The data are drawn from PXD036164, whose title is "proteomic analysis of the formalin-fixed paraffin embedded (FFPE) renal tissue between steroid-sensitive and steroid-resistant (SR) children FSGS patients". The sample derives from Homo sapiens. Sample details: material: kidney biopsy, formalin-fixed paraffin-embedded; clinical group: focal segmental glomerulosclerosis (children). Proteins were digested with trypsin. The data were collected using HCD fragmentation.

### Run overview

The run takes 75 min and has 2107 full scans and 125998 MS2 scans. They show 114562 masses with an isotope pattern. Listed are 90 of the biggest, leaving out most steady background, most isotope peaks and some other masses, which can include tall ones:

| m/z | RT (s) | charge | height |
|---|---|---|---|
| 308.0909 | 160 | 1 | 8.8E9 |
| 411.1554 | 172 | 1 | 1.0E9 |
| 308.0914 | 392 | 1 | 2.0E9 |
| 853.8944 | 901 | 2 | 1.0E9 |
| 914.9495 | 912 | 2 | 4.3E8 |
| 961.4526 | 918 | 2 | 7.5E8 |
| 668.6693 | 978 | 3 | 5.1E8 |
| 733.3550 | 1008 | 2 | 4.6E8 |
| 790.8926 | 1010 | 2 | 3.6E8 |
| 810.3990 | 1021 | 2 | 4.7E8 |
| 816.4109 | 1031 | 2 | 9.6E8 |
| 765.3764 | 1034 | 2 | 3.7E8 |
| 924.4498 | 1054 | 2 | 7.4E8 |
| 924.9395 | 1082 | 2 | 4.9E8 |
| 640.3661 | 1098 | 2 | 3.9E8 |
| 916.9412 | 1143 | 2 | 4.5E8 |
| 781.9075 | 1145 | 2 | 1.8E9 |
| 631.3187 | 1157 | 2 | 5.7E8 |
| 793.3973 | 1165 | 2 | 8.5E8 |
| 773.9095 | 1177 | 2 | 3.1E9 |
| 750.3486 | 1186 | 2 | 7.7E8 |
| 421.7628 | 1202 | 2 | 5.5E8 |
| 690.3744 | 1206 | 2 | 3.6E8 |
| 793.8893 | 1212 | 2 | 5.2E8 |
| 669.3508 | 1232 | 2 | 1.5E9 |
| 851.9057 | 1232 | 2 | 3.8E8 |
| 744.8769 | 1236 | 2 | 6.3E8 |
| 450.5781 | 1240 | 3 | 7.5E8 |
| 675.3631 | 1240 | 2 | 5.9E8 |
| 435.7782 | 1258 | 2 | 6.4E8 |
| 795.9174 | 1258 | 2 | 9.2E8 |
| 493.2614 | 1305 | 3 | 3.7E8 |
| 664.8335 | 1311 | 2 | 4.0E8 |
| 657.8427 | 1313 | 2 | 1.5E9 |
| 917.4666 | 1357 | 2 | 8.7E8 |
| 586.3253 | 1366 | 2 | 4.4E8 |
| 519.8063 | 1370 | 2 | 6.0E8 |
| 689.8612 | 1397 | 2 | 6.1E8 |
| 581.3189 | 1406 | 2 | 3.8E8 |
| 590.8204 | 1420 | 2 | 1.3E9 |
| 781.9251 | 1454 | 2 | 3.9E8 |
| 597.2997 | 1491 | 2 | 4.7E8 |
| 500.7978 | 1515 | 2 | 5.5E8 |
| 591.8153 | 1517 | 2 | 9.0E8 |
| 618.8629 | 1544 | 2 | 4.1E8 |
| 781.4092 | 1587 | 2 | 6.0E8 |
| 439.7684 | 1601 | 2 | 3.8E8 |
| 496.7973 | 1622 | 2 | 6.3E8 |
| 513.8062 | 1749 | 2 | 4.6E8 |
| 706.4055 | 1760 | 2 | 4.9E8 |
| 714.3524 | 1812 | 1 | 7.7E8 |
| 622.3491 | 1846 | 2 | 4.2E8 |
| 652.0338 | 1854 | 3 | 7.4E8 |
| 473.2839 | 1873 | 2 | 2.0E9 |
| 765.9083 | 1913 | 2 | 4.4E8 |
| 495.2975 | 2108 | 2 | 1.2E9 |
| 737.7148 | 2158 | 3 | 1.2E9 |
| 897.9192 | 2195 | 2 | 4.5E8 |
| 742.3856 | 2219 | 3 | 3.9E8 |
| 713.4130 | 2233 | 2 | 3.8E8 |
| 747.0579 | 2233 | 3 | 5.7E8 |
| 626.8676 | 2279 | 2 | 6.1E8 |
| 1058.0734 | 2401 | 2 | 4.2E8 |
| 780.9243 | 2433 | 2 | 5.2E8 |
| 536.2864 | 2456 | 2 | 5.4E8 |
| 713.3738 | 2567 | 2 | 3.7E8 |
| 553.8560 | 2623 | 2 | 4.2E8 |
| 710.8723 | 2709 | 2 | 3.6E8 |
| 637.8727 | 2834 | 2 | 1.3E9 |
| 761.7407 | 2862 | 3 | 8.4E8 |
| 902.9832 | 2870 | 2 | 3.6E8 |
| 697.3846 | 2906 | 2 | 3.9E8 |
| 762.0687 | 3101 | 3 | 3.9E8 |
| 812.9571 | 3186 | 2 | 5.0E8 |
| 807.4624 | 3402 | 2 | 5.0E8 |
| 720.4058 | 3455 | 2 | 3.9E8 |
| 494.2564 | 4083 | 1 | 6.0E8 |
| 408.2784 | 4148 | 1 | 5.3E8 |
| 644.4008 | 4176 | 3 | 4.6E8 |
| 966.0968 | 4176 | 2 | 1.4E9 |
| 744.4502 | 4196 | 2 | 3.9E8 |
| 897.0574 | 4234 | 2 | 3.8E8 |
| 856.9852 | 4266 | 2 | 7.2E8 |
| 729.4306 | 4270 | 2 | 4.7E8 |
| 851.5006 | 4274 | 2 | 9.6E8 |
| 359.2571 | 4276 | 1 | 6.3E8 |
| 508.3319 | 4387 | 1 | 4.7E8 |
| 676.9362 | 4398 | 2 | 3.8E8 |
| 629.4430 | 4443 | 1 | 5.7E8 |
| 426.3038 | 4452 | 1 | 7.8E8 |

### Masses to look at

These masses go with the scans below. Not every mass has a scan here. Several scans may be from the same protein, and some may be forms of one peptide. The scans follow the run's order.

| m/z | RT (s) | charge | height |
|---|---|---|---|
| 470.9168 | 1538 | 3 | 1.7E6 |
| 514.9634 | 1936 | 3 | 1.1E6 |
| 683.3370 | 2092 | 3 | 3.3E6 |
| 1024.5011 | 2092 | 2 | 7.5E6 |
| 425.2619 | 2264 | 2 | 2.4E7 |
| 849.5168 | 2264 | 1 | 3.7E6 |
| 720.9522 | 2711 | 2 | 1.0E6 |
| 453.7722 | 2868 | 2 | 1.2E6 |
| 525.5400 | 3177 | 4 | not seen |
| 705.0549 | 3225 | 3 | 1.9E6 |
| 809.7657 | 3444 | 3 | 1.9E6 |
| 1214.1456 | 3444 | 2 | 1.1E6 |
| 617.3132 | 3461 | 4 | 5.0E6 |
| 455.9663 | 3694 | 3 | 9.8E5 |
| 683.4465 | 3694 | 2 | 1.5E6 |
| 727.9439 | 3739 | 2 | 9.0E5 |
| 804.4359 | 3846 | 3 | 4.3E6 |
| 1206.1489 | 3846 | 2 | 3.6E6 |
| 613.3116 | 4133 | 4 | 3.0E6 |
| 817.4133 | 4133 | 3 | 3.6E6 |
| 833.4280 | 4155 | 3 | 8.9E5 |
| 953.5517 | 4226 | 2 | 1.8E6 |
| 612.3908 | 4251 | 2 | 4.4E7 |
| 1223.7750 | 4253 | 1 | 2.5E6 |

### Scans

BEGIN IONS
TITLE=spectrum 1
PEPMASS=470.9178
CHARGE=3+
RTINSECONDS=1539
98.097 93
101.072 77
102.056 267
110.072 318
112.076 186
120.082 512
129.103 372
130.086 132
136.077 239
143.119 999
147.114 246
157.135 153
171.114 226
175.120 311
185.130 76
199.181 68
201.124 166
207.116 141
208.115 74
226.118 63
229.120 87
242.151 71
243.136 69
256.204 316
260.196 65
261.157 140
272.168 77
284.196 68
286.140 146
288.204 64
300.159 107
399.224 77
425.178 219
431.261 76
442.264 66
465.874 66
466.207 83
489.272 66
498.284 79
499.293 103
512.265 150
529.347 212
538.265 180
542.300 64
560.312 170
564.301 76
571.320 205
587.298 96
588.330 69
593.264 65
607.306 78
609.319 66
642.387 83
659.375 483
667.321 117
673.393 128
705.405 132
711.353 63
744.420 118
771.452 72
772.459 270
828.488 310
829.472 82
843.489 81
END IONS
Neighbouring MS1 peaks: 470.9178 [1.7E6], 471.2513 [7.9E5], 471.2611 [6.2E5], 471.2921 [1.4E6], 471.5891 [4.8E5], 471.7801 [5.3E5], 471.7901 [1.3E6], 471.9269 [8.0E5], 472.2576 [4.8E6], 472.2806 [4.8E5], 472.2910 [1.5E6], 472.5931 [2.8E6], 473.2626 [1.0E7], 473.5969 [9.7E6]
Candidate peptides: {"HSEALEALENGIK": "almost certain"}
Explained peaks: 147.114 = y1+, 260.196 = y2+, 431.261 = y4+, 560.312 = y5+, 673.393 = y6+, 744.420 = y7+, 425.178 = b4+, 538.265 = b5+, 129.103 = y1-H2O+, 130.086 = y1-NH3+, 542.300 = y5-H2O+, 102.056 = immonium E, 110.072 = immonium H

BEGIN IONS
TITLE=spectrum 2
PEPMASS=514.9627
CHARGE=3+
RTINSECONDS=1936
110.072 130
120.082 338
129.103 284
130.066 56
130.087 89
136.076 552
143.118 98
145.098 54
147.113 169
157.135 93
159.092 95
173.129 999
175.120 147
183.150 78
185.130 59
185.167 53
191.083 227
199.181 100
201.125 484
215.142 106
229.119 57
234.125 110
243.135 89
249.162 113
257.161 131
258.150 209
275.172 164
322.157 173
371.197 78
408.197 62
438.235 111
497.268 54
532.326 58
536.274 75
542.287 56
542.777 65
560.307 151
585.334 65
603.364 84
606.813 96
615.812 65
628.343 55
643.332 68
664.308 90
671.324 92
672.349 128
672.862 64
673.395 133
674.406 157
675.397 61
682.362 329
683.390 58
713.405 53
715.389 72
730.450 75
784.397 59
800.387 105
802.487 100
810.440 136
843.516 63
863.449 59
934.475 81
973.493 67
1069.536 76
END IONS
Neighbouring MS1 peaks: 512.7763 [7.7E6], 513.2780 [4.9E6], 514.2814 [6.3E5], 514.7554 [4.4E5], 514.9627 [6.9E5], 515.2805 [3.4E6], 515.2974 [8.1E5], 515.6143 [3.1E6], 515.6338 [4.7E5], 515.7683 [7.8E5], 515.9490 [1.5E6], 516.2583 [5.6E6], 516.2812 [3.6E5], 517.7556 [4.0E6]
Candidate peptides: {"INRPM(+15.99)LQAALMLR": "highly likely"}
Explained peaks: 175.120 = y1+, 532.326 = y4+, 603.364 = y5+, 674.406 = y6+, 715.389 = y12++, 628.343 = b11++, 258.150 = y4-NH3++, 683.390 = y12-CH4SO++, 497.268 = b9-H2O++

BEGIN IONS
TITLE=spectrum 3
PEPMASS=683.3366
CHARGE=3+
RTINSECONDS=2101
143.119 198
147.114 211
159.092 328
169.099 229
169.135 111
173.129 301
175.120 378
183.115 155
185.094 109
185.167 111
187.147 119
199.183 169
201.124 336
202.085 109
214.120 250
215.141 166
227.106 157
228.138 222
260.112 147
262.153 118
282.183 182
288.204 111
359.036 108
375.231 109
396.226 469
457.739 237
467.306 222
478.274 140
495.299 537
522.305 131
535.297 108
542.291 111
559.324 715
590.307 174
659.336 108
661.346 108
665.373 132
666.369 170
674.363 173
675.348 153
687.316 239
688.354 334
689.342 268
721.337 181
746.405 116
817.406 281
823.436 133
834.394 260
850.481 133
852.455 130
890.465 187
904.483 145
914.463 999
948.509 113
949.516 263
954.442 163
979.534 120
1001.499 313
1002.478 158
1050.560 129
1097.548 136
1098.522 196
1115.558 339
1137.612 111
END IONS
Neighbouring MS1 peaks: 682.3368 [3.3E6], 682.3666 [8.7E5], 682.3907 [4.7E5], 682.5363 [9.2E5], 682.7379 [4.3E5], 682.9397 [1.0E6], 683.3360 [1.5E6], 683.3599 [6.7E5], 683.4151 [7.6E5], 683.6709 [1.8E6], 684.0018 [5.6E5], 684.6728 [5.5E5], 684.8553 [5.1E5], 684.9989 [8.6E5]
Candidate peptides: {"VC(+57.02)EAGGLFVNSPEEPSLSR": "almost certain"}
Explained peaks: 175.120 = y1+, 262.153 = y2+, 375.231 = y3+, 559.324 = y5+, 688.354 = y6+, 817.406 = y7+, 914.463 = y8+, 457.739 = y8++, 1001.499 = y9+, 1115.558 = y10+, 260.112 = b2+, 687.316 = b7+, 834.394 = b8+, 542.291 = y5-NH3+, 1097.548 = y10-H2O+, 1098.522 = y10-NH3+

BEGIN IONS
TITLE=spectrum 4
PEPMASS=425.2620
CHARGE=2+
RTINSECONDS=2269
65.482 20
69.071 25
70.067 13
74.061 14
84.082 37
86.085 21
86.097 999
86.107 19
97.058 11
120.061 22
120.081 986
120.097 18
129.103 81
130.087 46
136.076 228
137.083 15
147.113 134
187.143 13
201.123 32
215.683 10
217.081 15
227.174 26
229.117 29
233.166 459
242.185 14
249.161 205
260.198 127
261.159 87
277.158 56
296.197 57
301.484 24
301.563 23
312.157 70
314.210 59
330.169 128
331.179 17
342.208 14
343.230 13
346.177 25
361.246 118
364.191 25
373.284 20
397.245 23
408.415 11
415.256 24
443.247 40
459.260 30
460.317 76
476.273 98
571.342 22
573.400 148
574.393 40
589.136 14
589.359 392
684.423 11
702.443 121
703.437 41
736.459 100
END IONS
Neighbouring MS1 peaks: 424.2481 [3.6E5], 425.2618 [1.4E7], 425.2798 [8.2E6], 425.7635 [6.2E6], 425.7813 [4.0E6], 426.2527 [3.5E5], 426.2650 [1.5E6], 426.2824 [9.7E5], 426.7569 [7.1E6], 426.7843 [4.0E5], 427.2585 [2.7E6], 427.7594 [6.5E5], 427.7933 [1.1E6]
Candidate peptides: {"FLLDTLK": "almost certain"}
Explained peaks: 147.113 = y1+, 260.198 = y2+, 361.246 = y3+, 476.273 = y4+, 589.359 = y5+, 702.443 = y6+, 261.159 = b2+, 129.103 = y1-H2O+, 130.087 = y1-NH3+, 242.185 = y2-H2O+, 571.342 = y5-H2O+, 233.166 = a2+, 312.157 = internal LDT-H2O, 330.169 = internal LDT, 74.061 = immonium T, 84.082 = immonium K-NH3, 86.097 = immonium L/I, 120.081 = immonium F

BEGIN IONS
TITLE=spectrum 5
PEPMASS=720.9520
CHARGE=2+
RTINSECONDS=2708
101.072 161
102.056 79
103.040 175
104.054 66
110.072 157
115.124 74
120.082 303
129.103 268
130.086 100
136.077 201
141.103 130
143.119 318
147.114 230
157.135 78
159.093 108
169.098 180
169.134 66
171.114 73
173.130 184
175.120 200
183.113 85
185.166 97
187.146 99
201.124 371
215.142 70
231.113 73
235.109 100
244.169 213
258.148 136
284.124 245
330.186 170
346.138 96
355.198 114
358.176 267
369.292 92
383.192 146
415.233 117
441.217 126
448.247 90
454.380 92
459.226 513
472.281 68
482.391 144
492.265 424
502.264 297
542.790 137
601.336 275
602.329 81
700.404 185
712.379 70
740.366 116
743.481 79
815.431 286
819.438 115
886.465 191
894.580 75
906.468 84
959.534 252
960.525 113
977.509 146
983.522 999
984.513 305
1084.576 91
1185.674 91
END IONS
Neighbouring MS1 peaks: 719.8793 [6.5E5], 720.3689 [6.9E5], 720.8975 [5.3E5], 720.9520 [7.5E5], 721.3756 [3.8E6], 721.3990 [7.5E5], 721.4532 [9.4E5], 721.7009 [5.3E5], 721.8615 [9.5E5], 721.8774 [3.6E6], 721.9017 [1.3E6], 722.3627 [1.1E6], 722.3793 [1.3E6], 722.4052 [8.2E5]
Candidate peptides: {"K(+14.02)ILIPALMVTAEK": "about even"}
Explained peaks: 147.114 = y1+, 448.247 = y4+, 959.534 = y9+, 1185.674 = y11+, 369.292 = b3+, 894.580 = b8+, 129.103 = y1-H2O+, 130.086 = y1-NH3+, 258.148 = y2-H2O+, 115.124 = a1+, 102.056 = immonium E, 104.054 = immonium M

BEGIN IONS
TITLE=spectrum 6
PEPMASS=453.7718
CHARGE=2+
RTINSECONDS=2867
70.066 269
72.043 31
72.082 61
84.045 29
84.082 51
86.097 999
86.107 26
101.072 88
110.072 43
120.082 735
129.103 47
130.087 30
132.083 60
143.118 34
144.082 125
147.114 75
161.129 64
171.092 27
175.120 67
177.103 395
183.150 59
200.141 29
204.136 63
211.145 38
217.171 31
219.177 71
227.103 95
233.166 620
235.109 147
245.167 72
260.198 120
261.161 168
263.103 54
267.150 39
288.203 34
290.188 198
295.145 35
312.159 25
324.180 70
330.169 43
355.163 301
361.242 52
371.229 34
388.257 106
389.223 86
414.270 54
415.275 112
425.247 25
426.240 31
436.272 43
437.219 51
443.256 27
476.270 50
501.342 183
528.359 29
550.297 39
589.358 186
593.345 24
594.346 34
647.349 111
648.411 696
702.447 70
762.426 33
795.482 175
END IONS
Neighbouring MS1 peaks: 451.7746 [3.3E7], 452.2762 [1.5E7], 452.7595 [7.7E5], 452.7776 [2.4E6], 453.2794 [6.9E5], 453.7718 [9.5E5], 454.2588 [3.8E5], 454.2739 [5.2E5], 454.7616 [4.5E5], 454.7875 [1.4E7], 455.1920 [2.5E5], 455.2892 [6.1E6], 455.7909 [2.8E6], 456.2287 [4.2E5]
Relative to scan 4, this peptide measures about 57.02 Da heavier. Recurring here: that scan's y1+, y2+, y3+, y4+, y5+ and y6+.
Candidate peptides: {"(+57.02)-FLLDTLK": "more likely than not"}
Explained peaks: 147.114 = y1+, 260.198 = y2+, 361.242 = y3+, 476.270 = y4+, 589.358 = y5+, 702.447 = y6+, 647.349 = b5+, 129.103 = y1-H2O+, 130.087 = y1-NH3+, 177.103 = a1+, 290.188 = a2+, 312.159 = internal LDT-H2O, 330.169 = internal LDT, 84.082 = immonium K-NH3, 86.097 = immonium L/I, 120.082 = immonium F

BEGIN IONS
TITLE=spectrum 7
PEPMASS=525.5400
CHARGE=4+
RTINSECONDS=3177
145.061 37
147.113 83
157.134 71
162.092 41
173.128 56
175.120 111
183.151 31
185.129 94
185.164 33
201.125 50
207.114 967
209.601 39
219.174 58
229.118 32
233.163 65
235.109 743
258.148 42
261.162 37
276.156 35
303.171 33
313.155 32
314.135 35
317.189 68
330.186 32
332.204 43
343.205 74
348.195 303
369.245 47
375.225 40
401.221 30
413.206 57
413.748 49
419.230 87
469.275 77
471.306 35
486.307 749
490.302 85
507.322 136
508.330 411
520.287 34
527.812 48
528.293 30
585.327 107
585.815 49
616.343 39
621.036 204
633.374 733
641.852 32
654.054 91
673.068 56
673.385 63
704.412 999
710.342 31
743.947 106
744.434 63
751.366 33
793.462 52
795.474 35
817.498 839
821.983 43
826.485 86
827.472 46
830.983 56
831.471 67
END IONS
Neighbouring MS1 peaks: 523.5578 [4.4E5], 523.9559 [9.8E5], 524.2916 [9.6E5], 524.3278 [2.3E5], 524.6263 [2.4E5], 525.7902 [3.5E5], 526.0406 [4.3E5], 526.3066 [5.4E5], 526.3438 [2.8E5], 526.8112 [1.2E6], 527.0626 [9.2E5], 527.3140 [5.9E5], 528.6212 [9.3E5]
Candidate peptides: {"ASPSEVVFLDDIGANLKPAR": "highly likely"}
Explained peaks: 175.120 = y1+, 343.205 = y3+, 471.306 = y4+, 826.485 = y8+, 413.748 = y8++, 527.812 = y10++, 585.327 = y11++, 641.852 = y12++
Another precursor seems to contribute: SFLAFPTLR (2+), giving 235.109 = b2+, 348.195 = b3+, 419.230 = b4+, 486.307 = y4+, 633.374 = y5+, 704.412 = y6+, 817.498 = y7+

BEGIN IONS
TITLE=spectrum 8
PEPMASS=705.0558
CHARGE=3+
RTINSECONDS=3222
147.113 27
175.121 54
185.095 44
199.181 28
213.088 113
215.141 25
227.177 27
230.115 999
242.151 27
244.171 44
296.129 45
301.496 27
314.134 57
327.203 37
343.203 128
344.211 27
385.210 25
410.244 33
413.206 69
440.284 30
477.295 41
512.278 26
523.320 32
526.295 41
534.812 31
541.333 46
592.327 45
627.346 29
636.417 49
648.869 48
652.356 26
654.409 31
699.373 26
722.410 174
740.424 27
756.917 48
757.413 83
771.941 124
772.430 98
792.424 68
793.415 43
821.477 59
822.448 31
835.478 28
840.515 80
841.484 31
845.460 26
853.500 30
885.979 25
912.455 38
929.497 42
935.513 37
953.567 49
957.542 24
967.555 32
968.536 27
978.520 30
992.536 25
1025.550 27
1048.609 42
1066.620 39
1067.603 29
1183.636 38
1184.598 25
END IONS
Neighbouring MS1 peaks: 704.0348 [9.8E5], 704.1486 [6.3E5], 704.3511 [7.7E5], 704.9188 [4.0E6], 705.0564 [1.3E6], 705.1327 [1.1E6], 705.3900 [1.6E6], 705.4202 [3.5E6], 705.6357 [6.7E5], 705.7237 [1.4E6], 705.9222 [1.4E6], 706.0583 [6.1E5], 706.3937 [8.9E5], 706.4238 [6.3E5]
Relative to scan 7, this peptide measures about 14.01 Da heavier. Recurring here: scan 7's y1+ and y3+. Shifted by that mass, divided by the ion's charge: that scan's y8+ to 840.515, y10++ to 534.812, y11++ to 592.327, y12++ to 648.869.
Candidate peptides: {"ASPSEVVFLDDIGANLK(+14.02)PAR": "more likely than not"}
Explained peaks: 175.121 = y1+, 343.203 = y3+, 840.515 = y8+, 477.295 = y9++, 534.812 = y10++, 1183.636 = y11+, 592.327 = y11++, 648.869 = y12++, 722.410 = y13++, 771.941 = y14++, 821.477 = y15++, 929.497 = y17++, 652.356 = y18+++, 885.979 = b17++, 526.295 = y10-NH3++, 699.373 = precursor-NH3+++, 242.151 = internal IGA, 314.134 = internal PSE, 413.206 = internal PSEV

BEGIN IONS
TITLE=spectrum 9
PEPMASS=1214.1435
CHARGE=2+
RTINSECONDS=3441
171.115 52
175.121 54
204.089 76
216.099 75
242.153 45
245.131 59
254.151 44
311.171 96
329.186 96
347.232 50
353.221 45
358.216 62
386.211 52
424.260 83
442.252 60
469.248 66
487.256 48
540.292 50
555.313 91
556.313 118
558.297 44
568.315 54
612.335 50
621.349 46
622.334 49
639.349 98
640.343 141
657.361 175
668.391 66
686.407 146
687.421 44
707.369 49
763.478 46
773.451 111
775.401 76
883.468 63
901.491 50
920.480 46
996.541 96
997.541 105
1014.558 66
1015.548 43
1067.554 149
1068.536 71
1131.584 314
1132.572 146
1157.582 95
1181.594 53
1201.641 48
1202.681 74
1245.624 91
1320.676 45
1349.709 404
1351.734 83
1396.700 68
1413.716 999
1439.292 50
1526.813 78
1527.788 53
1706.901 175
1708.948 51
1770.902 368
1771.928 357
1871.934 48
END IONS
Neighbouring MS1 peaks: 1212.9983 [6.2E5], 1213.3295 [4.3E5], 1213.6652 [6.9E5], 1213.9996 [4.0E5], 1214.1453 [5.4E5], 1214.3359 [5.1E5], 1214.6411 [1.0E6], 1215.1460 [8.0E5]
Candidate peptides: {"AVASLNTPFIPANPNM(+15.99)SPLESIK": "almost certain"}
Explained peaks: 347.232 = y3+, 686.407 = y6+, 773.451 = y7+, 920.480 = y8+, 1131.584 = y10+, 1245.624 = y11+, 1413.716 = y13+, 707.369 = y13++, 1526.813 = y14+, 1770.902 = y16+, 1871.934 = y17+, 171.115 = b2+, 242.153 = b3+, 329.186 = b4+, 556.313 = b6+, 657.361 = b7+, 901.491 = b9+, 1014.558 = b10+, 668.391 = y6-H2O+, 1349.709 = y13-CH4SO+, 1396.700 = y13-NH3+, 311.171 = b4-H2O+, 424.260 = b5-H2O+, 639.349 = b7-H2O+, 640.343 = b7-NH3+, 883.468 = b9-H2O+, 996.541 = b10-H2O+, 997.541 = b10-NH3+, 216.099 = internal NT, 245.131 = internal PF, 358.216 = internal PFI

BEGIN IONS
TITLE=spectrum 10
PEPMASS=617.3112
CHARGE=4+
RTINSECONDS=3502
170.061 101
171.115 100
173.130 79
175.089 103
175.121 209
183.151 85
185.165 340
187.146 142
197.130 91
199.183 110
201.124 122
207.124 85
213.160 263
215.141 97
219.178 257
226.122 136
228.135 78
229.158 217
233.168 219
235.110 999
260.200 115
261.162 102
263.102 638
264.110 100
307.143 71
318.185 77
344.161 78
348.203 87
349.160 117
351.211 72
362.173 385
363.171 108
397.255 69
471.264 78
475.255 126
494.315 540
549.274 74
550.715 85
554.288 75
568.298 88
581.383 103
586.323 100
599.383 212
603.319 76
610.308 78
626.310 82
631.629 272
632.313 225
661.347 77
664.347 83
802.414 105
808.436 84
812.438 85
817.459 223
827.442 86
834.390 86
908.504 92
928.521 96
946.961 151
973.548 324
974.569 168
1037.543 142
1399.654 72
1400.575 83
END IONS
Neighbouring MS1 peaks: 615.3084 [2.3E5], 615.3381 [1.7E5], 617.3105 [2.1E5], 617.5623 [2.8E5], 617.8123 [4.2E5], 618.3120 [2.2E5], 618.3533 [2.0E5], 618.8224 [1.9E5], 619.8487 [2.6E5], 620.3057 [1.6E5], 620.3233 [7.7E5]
Candidate peptides: {"DFVLVPQMSQHM(+15.99)EDWIPHLK": "about even", "DFVLVPQM(+15.99)SQHMEDWIPHLK": "about even"}
Explained peaks (best match): 260.200 = y2+, 397.255 = y3+, 494.315 = y4+, 908.504 = y7+, 1037.543 = y8+, 834.390 = y13++, 946.961 = y15++, 631.629 = y15+++, 263.102 = b2+, 362.173 = b3+, 475.255 = b4+, 344.161 = b3-H2O+, 235.110 = a2+, 348.203 = internal IPH

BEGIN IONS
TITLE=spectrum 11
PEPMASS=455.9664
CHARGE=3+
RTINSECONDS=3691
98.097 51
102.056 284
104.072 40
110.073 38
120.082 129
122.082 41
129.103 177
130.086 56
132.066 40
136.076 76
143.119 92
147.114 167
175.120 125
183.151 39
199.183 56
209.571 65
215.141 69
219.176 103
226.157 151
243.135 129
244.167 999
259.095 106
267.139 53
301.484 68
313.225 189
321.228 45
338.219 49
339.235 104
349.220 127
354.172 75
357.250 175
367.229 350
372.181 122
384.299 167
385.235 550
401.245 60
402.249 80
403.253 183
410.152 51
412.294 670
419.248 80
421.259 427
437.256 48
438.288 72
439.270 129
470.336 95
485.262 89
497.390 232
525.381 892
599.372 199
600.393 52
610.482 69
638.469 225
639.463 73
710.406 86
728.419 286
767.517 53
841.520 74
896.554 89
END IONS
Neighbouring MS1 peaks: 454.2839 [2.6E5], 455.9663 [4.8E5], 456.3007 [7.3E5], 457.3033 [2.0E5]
Candidate peptides: {"K(+14.02)GIVLLEELLPK": "highly likely"}
Explained peaks: 147.114 = y1+, 244.167 = y2+, 357.250 = y3+, 470.336 = y4+, 599.372 = y5+, 728.419 = y6+, 841.520 = y7+, 421.259 = y7++, 313.225 = b3+, 412.294 = b4+, 525.381 = b5+, 638.469 = b6+, 767.517 = b7+, 896.554 = b8+, 129.103 = y1-H2O+, 130.086 = y1-NH3+, 226.157 = y2-H2O+, 710.406 = y6-H2O+, 384.299 = a4+, 215.141 = internal LE-CO, 243.135 = internal LE, 259.095 = internal EE, 372.181 = internal LEE, 485.262 = internal LLEE, 102.056 = immonium E

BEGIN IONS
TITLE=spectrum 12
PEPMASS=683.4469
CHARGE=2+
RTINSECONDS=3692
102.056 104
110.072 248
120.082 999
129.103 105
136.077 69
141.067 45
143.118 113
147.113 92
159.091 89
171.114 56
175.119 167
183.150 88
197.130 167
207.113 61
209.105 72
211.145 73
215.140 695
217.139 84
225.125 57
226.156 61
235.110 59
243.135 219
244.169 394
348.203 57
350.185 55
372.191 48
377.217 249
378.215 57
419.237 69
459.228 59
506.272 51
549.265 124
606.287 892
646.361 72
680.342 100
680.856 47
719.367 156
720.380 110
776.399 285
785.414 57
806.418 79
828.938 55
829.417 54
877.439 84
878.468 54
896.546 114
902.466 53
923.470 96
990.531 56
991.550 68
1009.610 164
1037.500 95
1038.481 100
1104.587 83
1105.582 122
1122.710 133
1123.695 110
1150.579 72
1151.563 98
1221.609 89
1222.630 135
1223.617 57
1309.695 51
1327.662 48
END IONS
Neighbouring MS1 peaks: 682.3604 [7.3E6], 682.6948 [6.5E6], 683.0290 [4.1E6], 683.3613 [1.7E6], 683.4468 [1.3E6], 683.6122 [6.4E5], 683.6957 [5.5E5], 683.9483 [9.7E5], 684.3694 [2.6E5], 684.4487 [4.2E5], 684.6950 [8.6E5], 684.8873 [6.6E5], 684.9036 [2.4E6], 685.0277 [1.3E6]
Candidate peptides: {"K(+14.02)GIVLLEELLPK": "less likely"}
Explained peaks: 147.113 = y1+, 244.169 = y2+, 896.546 = b8+, 1009.610 = b9+, 1122.710 = b10+, 129.103 = y1-H2O+, 226.156 = y2-H2O+, 102.056 = immonium E

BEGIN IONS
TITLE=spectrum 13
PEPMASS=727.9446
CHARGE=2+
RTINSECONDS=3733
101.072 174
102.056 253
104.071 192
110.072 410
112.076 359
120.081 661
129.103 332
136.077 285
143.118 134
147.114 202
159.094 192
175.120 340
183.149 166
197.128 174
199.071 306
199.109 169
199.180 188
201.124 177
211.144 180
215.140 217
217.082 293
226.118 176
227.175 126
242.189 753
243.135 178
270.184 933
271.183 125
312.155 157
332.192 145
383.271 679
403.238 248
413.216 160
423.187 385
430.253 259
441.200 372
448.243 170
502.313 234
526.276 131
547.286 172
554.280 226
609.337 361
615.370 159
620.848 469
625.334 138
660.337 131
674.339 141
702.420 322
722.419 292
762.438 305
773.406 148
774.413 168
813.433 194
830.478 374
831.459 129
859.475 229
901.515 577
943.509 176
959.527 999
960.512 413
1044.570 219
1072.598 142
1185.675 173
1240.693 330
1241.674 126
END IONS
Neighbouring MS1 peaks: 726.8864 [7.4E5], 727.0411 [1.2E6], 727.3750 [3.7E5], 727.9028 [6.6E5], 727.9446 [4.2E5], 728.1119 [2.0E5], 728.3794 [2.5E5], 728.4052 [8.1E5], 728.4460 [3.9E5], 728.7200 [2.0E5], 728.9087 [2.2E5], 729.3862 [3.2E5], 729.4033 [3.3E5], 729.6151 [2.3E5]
Candidate peptides: none found

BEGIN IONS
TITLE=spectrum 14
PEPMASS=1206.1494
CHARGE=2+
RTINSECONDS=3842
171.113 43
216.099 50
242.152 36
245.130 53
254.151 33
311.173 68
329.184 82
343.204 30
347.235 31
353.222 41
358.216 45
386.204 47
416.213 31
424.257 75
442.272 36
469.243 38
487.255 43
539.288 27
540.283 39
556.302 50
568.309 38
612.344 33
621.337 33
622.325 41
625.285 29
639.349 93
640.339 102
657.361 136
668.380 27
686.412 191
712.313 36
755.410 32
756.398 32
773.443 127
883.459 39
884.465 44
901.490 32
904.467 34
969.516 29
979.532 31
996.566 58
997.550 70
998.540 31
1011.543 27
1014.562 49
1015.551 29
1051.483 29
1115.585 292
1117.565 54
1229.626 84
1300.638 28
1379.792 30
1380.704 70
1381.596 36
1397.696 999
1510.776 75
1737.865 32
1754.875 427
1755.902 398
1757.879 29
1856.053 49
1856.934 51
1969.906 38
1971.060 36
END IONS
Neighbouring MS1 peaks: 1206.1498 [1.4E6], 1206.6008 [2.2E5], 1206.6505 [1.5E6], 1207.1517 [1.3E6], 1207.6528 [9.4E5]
Relative to scan 9, the neutral mass is about 15.99 Da lighter. The peaks in common include that scan's b4+, b6+, b7+, b9+, b10+, y3+, y6+ and y7+. Shifted by that mass: that scan's y10+ to 1115.585, y11+ to 1229.626.
Candidate peptides: {"AVASLNTPFIPANPNMSPLESIK": "almost certain"}
Explained peaks: 347.235 = y3+, 686.412 = y6+, 773.443 = y7+, 904.467 = y8+, 1115.585 = y10+, 1229.626 = y11+, 1300.638 = y12+, 1397.696 = y13+, 1510.776 = y14+, 171.113 = b2+, 242.152 = b3+, 329.184 = b4+, 442.272 = b5+, 556.302 = b6+, 657.361 = b7+, 901.490 = b9+, 1014.562 = b10+, 1380.704 = y13-NH3+, 1737.865 = y16-NH3+, 311.173 = b4-H2O+, 424.257 = b5-H2O+, 539.288 = b6-NH3+, 639.349 = b7-H2O+, 640.339 = b7-NH3+, 883.459 = b9-H2O+, 884.465 = b9-NH3+, 996.566 = b10-H2O+, 997.550 = b10-NH3+, 216.099 = internal NT, 245.130 = internal PF, 358.216 = internal PFI, 386.204 = internal ASLN, 416.213 = internal SLNT

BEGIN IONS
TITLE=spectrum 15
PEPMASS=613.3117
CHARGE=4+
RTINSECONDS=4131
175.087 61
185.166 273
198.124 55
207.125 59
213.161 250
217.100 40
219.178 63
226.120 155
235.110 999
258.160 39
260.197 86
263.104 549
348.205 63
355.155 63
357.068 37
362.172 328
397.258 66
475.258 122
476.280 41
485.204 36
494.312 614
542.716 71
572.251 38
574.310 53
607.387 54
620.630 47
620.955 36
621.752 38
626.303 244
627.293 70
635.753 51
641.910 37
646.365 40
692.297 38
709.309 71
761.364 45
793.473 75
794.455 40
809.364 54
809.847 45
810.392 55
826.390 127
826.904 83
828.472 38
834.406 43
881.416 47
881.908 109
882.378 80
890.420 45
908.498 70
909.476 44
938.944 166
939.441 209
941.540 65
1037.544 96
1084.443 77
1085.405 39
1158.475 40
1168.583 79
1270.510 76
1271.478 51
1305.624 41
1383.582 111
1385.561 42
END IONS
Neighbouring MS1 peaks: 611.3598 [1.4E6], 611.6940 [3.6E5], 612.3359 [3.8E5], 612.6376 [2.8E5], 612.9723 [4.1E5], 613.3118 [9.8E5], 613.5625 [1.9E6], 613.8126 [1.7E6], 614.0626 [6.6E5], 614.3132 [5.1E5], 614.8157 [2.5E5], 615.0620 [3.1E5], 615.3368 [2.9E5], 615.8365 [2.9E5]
Candidate peptides: {"DFVLVPQMSQHMEDWIPHLK": "almost certain"}
Explained peaks: 260.197 = y2+, 397.258 = y3+, 494.312 = y4+, 607.387 = y5+, 793.473 = y6+, 908.498 = y7+, 1037.544 = y8+, 1168.583 = y9+, 1305.624 = y10+, 826.390 = y13++, 890.420 = y14++, 938.944 = y15++, 626.303 = y15+++, 263.104 = b2+, 362.172 = b3+, 475.258 = b4+, 881.416 = y14-H2O++, 881.908 = y14-NH3++, 235.110 = a2+, 185.166 = internal VL-CO, 198.124 = internal PQ-CO, 213.161 = internal VL, 226.120 = internal PQ, 348.205 = internal IPH, 572.251 = internal PQMSQ, 709.309 = internal PQMSQH, 939.441 = y15++ iso1

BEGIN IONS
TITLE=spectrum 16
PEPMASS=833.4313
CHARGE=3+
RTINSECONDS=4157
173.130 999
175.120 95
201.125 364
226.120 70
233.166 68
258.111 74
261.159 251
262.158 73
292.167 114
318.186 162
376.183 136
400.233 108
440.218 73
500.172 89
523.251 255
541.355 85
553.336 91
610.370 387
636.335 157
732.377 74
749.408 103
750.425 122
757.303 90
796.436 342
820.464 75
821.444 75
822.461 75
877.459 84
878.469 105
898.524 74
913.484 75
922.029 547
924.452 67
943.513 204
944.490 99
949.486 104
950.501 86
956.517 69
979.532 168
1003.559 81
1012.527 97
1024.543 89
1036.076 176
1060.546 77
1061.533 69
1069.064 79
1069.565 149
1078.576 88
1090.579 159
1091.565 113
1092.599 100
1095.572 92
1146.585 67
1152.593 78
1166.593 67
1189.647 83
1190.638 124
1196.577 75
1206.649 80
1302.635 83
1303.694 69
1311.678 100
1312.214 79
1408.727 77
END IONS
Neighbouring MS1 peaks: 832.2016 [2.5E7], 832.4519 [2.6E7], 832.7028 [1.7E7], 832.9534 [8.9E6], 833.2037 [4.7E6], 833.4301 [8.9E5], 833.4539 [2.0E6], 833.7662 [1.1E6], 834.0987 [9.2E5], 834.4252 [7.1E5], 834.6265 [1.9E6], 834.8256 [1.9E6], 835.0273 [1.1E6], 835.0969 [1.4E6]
Candidate peptides: {"C(+39.99)PVC(+57.02)TGVVKPDIVFFGEPLPQR": "less likely"}
Explained peaks: 175.120 = y1+, 400.233 = y3+, 610.370 = y5+, 796.436 = y7+, 943.513 = y8+, 1090.579 = y9+, 1189.647 = y10+, 500.172 = b4+, 757.303 = b7+, 1408.727 = b13+

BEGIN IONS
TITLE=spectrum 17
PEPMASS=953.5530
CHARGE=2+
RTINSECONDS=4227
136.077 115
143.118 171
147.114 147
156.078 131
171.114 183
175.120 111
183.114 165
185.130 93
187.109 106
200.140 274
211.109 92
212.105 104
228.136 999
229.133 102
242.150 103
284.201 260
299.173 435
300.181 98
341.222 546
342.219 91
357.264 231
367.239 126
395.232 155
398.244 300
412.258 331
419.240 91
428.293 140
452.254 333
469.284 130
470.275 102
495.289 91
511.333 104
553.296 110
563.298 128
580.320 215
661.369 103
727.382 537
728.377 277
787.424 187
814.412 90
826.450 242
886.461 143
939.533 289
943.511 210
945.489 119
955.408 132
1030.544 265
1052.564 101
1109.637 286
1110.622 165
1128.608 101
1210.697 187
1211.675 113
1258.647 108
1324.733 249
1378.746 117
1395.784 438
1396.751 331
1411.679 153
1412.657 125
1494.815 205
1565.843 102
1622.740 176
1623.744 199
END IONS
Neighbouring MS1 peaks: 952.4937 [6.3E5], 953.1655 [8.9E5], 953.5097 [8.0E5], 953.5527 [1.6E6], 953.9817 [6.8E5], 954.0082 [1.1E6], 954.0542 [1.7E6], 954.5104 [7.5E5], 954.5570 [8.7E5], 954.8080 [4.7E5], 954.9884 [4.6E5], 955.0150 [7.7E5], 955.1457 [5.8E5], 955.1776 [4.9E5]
Candidate peptides: {"INLAVANTGILVFQGFTK": "almost certain"}
Explained peaks: 147.114 = y1+, 395.232 = y3+, 452.254 = y4+, 580.320 = y5+, 727.382 = y6+, 826.450 = y7+, 939.533 = y8+, 1109.637 = y10+, 1210.697 = y11+, 1324.733 = y12+, 1395.784 = y13+, 228.136 = b2+, 341.222 = b3+, 412.258 = b4+, 511.333 = b5+, 1378.746 = y13-NH3+, 211.109 = b2-NH3+, 200.140 = a2+, 143.118 = internal AV-CO, 171.114 = internal AV, 185.130 = internal LA, 242.150 = internal AVA, 284.201 = internal LAV, 299.173 = internal NLA, 398.244 = internal NLAV

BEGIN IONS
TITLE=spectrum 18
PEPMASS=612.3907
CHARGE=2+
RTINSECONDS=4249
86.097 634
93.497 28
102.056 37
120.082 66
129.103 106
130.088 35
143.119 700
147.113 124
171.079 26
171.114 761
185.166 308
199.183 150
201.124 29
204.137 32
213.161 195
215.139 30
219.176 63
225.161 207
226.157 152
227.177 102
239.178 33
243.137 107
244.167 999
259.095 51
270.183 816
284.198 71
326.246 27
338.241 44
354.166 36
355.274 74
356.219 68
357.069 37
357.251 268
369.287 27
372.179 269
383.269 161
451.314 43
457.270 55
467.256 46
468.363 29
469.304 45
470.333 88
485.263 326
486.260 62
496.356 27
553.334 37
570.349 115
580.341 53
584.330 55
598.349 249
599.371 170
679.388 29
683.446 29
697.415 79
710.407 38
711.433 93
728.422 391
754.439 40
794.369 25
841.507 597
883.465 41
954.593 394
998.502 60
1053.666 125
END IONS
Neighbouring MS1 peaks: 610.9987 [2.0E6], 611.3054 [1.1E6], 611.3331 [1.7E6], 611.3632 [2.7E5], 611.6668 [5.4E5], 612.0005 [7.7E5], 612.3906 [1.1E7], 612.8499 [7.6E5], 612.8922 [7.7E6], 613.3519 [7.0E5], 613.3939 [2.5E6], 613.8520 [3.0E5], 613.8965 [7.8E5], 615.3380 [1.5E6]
Compared with scan 11, this peptide measures about 142.11 Da lighter. Shared peaks include scan 11's y1+, y2+, y3+, y4+, y6+ and y7+. Moved by the same mass: scan 11's b3+ to 171.114 (b2+ here), b4+ to 270.183 (b3+ here), b5+ to 383.269 (b4+ here), b6+ to 496.356 (b5+ here), b8+ to 754.439 (b7+ here).
Candidate peptides: {"GIVLLEELLPK": "almost certain"}
Explained peaks: 147.113 = y1+, 244.167 = y2+, 357.251 = y3+, 470.333 = y4+, 728.422 = y6+, 841.507 = y7+, 954.593 = y8+, 1053.666 = y9+, 171.114 = b2+, 270.183 = b3+, 383.269 = b4+, 496.356 = b5+, 754.439 = b7+, 129.103 = y1-H2O+, 130.088 = y1-NH3+, 226.157 = y2-H2O+, 710.407 = y6-H2O+, 143.119 = a2+, 355.274 = a4+, 185.166 = internal IV-CO, 199.183 = internal LL-CO, 213.161 = internal IV, 215.139 = internal LE-CO, 227.177 = internal LL, 243.137 = internal LE, 259.095 = internal EE, 326.246 = internal IVL, 354.166 = internal LEE-H2O, 356.219 = internal LLE, 372.179 = internal LEE, 485.263 = internal LLEE, 86.097 = immonium L/I, 102.056 = immonium E

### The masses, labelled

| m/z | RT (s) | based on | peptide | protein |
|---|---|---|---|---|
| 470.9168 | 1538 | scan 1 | HSEALEALENGIK | FARP1 |
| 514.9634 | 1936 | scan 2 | INRPM(+15.99)LQAALMLR | EPHX2 |
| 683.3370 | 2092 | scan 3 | VC(+57.02)EAGGLFVNSPEEPSLSR | EPHX2 |
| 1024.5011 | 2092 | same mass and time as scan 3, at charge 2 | VC(+57.02)EAGGLFVNSPEEPSLSR | EPHX2 |
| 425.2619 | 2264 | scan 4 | FLLDTLK | EPHX2 (or a close relative) |
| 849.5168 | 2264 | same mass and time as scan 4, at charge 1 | FLLDTLK | EPHX2 (or a close relative) |
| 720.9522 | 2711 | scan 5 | K(+14.02)ILIPALMVTAEK (only a guess) | EPHX2, if the peptide is right |
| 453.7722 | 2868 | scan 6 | (+57.02)-FLLDTLK (uncertain) | EPHX2 (or a close relative), if the peptide is right |
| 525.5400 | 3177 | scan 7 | ASPSEVVFLDDIGANLKPAR | EPHX2 |
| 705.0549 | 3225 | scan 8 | ASPSEVVFLDDIGANLK(+14.02)PAR (uncertain) | EPHX2, if the peptide is right |
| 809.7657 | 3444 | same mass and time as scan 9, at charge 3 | AVASLNTPFIPANPNM(+15.99)SPLESIK | EPHX2 |
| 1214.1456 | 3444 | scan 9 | AVASLNTPFIPANPNM(+15.99)SPLESIK | EPHX2 |
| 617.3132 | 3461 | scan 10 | DFVLVPQMSQHM(+15.99)EDWIPHLK (site uncertain) | EPHX2 |
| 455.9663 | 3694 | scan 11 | K(+14.02)GIVLLEELLPK | FIS1 |
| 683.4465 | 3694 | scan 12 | K(+14.02)GIVLLEELLPK (only a guess) | FIS1, if the peptide is right |
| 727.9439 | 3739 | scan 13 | unassigned | - |
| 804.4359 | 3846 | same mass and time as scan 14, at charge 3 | AVASLNTPFIPANPNMSPLESIK | EPHX2 |
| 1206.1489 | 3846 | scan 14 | AVASLNTPFIPANPNMSPLESIK | EPHX2 |
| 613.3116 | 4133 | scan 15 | DFVLVPQMSQHMEDWIPHLK | EPHX2 |
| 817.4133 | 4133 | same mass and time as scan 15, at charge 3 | DFVLVPQMSQHMEDWIPHLK | EPHX2 |
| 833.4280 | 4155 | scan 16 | C(+39.99)PVC(+57.02)TGVVKPDIVFFGEPLPQR (only a guess) | SIRT3, if the peptide is right |
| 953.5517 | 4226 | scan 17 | INLAVANTGILVFQGFTK | FARP1 |
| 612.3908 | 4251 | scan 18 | GIVLLEELLPK | FIS1 |
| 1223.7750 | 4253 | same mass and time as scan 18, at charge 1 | GIVLLEELLPK | FIS1 |

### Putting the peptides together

- Scans 1 and 17: 2 peptides of FERM, ARHGEF and pleckstrin domain-containing protein 1 (FARP1, Q9Y4F1). These scans cover residues 240-257 and 644-656 of its 1045 residues.
- Scans 2, 3, 4, 7, 9, 10, 14 and 15: 6 peptides of Bifunctional epoxide hydrolase 2 (EPHX2, P34913). These scans cover residues 101-113, 168-194, 354-376, 422-440 and 496-515 of its 555 residues. 1 of the peptides could also come from a close relative. Scans 5, 6 and 8 may belong here too.
- Scans 11 and 18: 2 peptides of Mitochondrial fission 1 protein (FIS1, Q9Y3D6). These scans cover residues 53-64 of its 152 residues. Scan 12 may belong here too.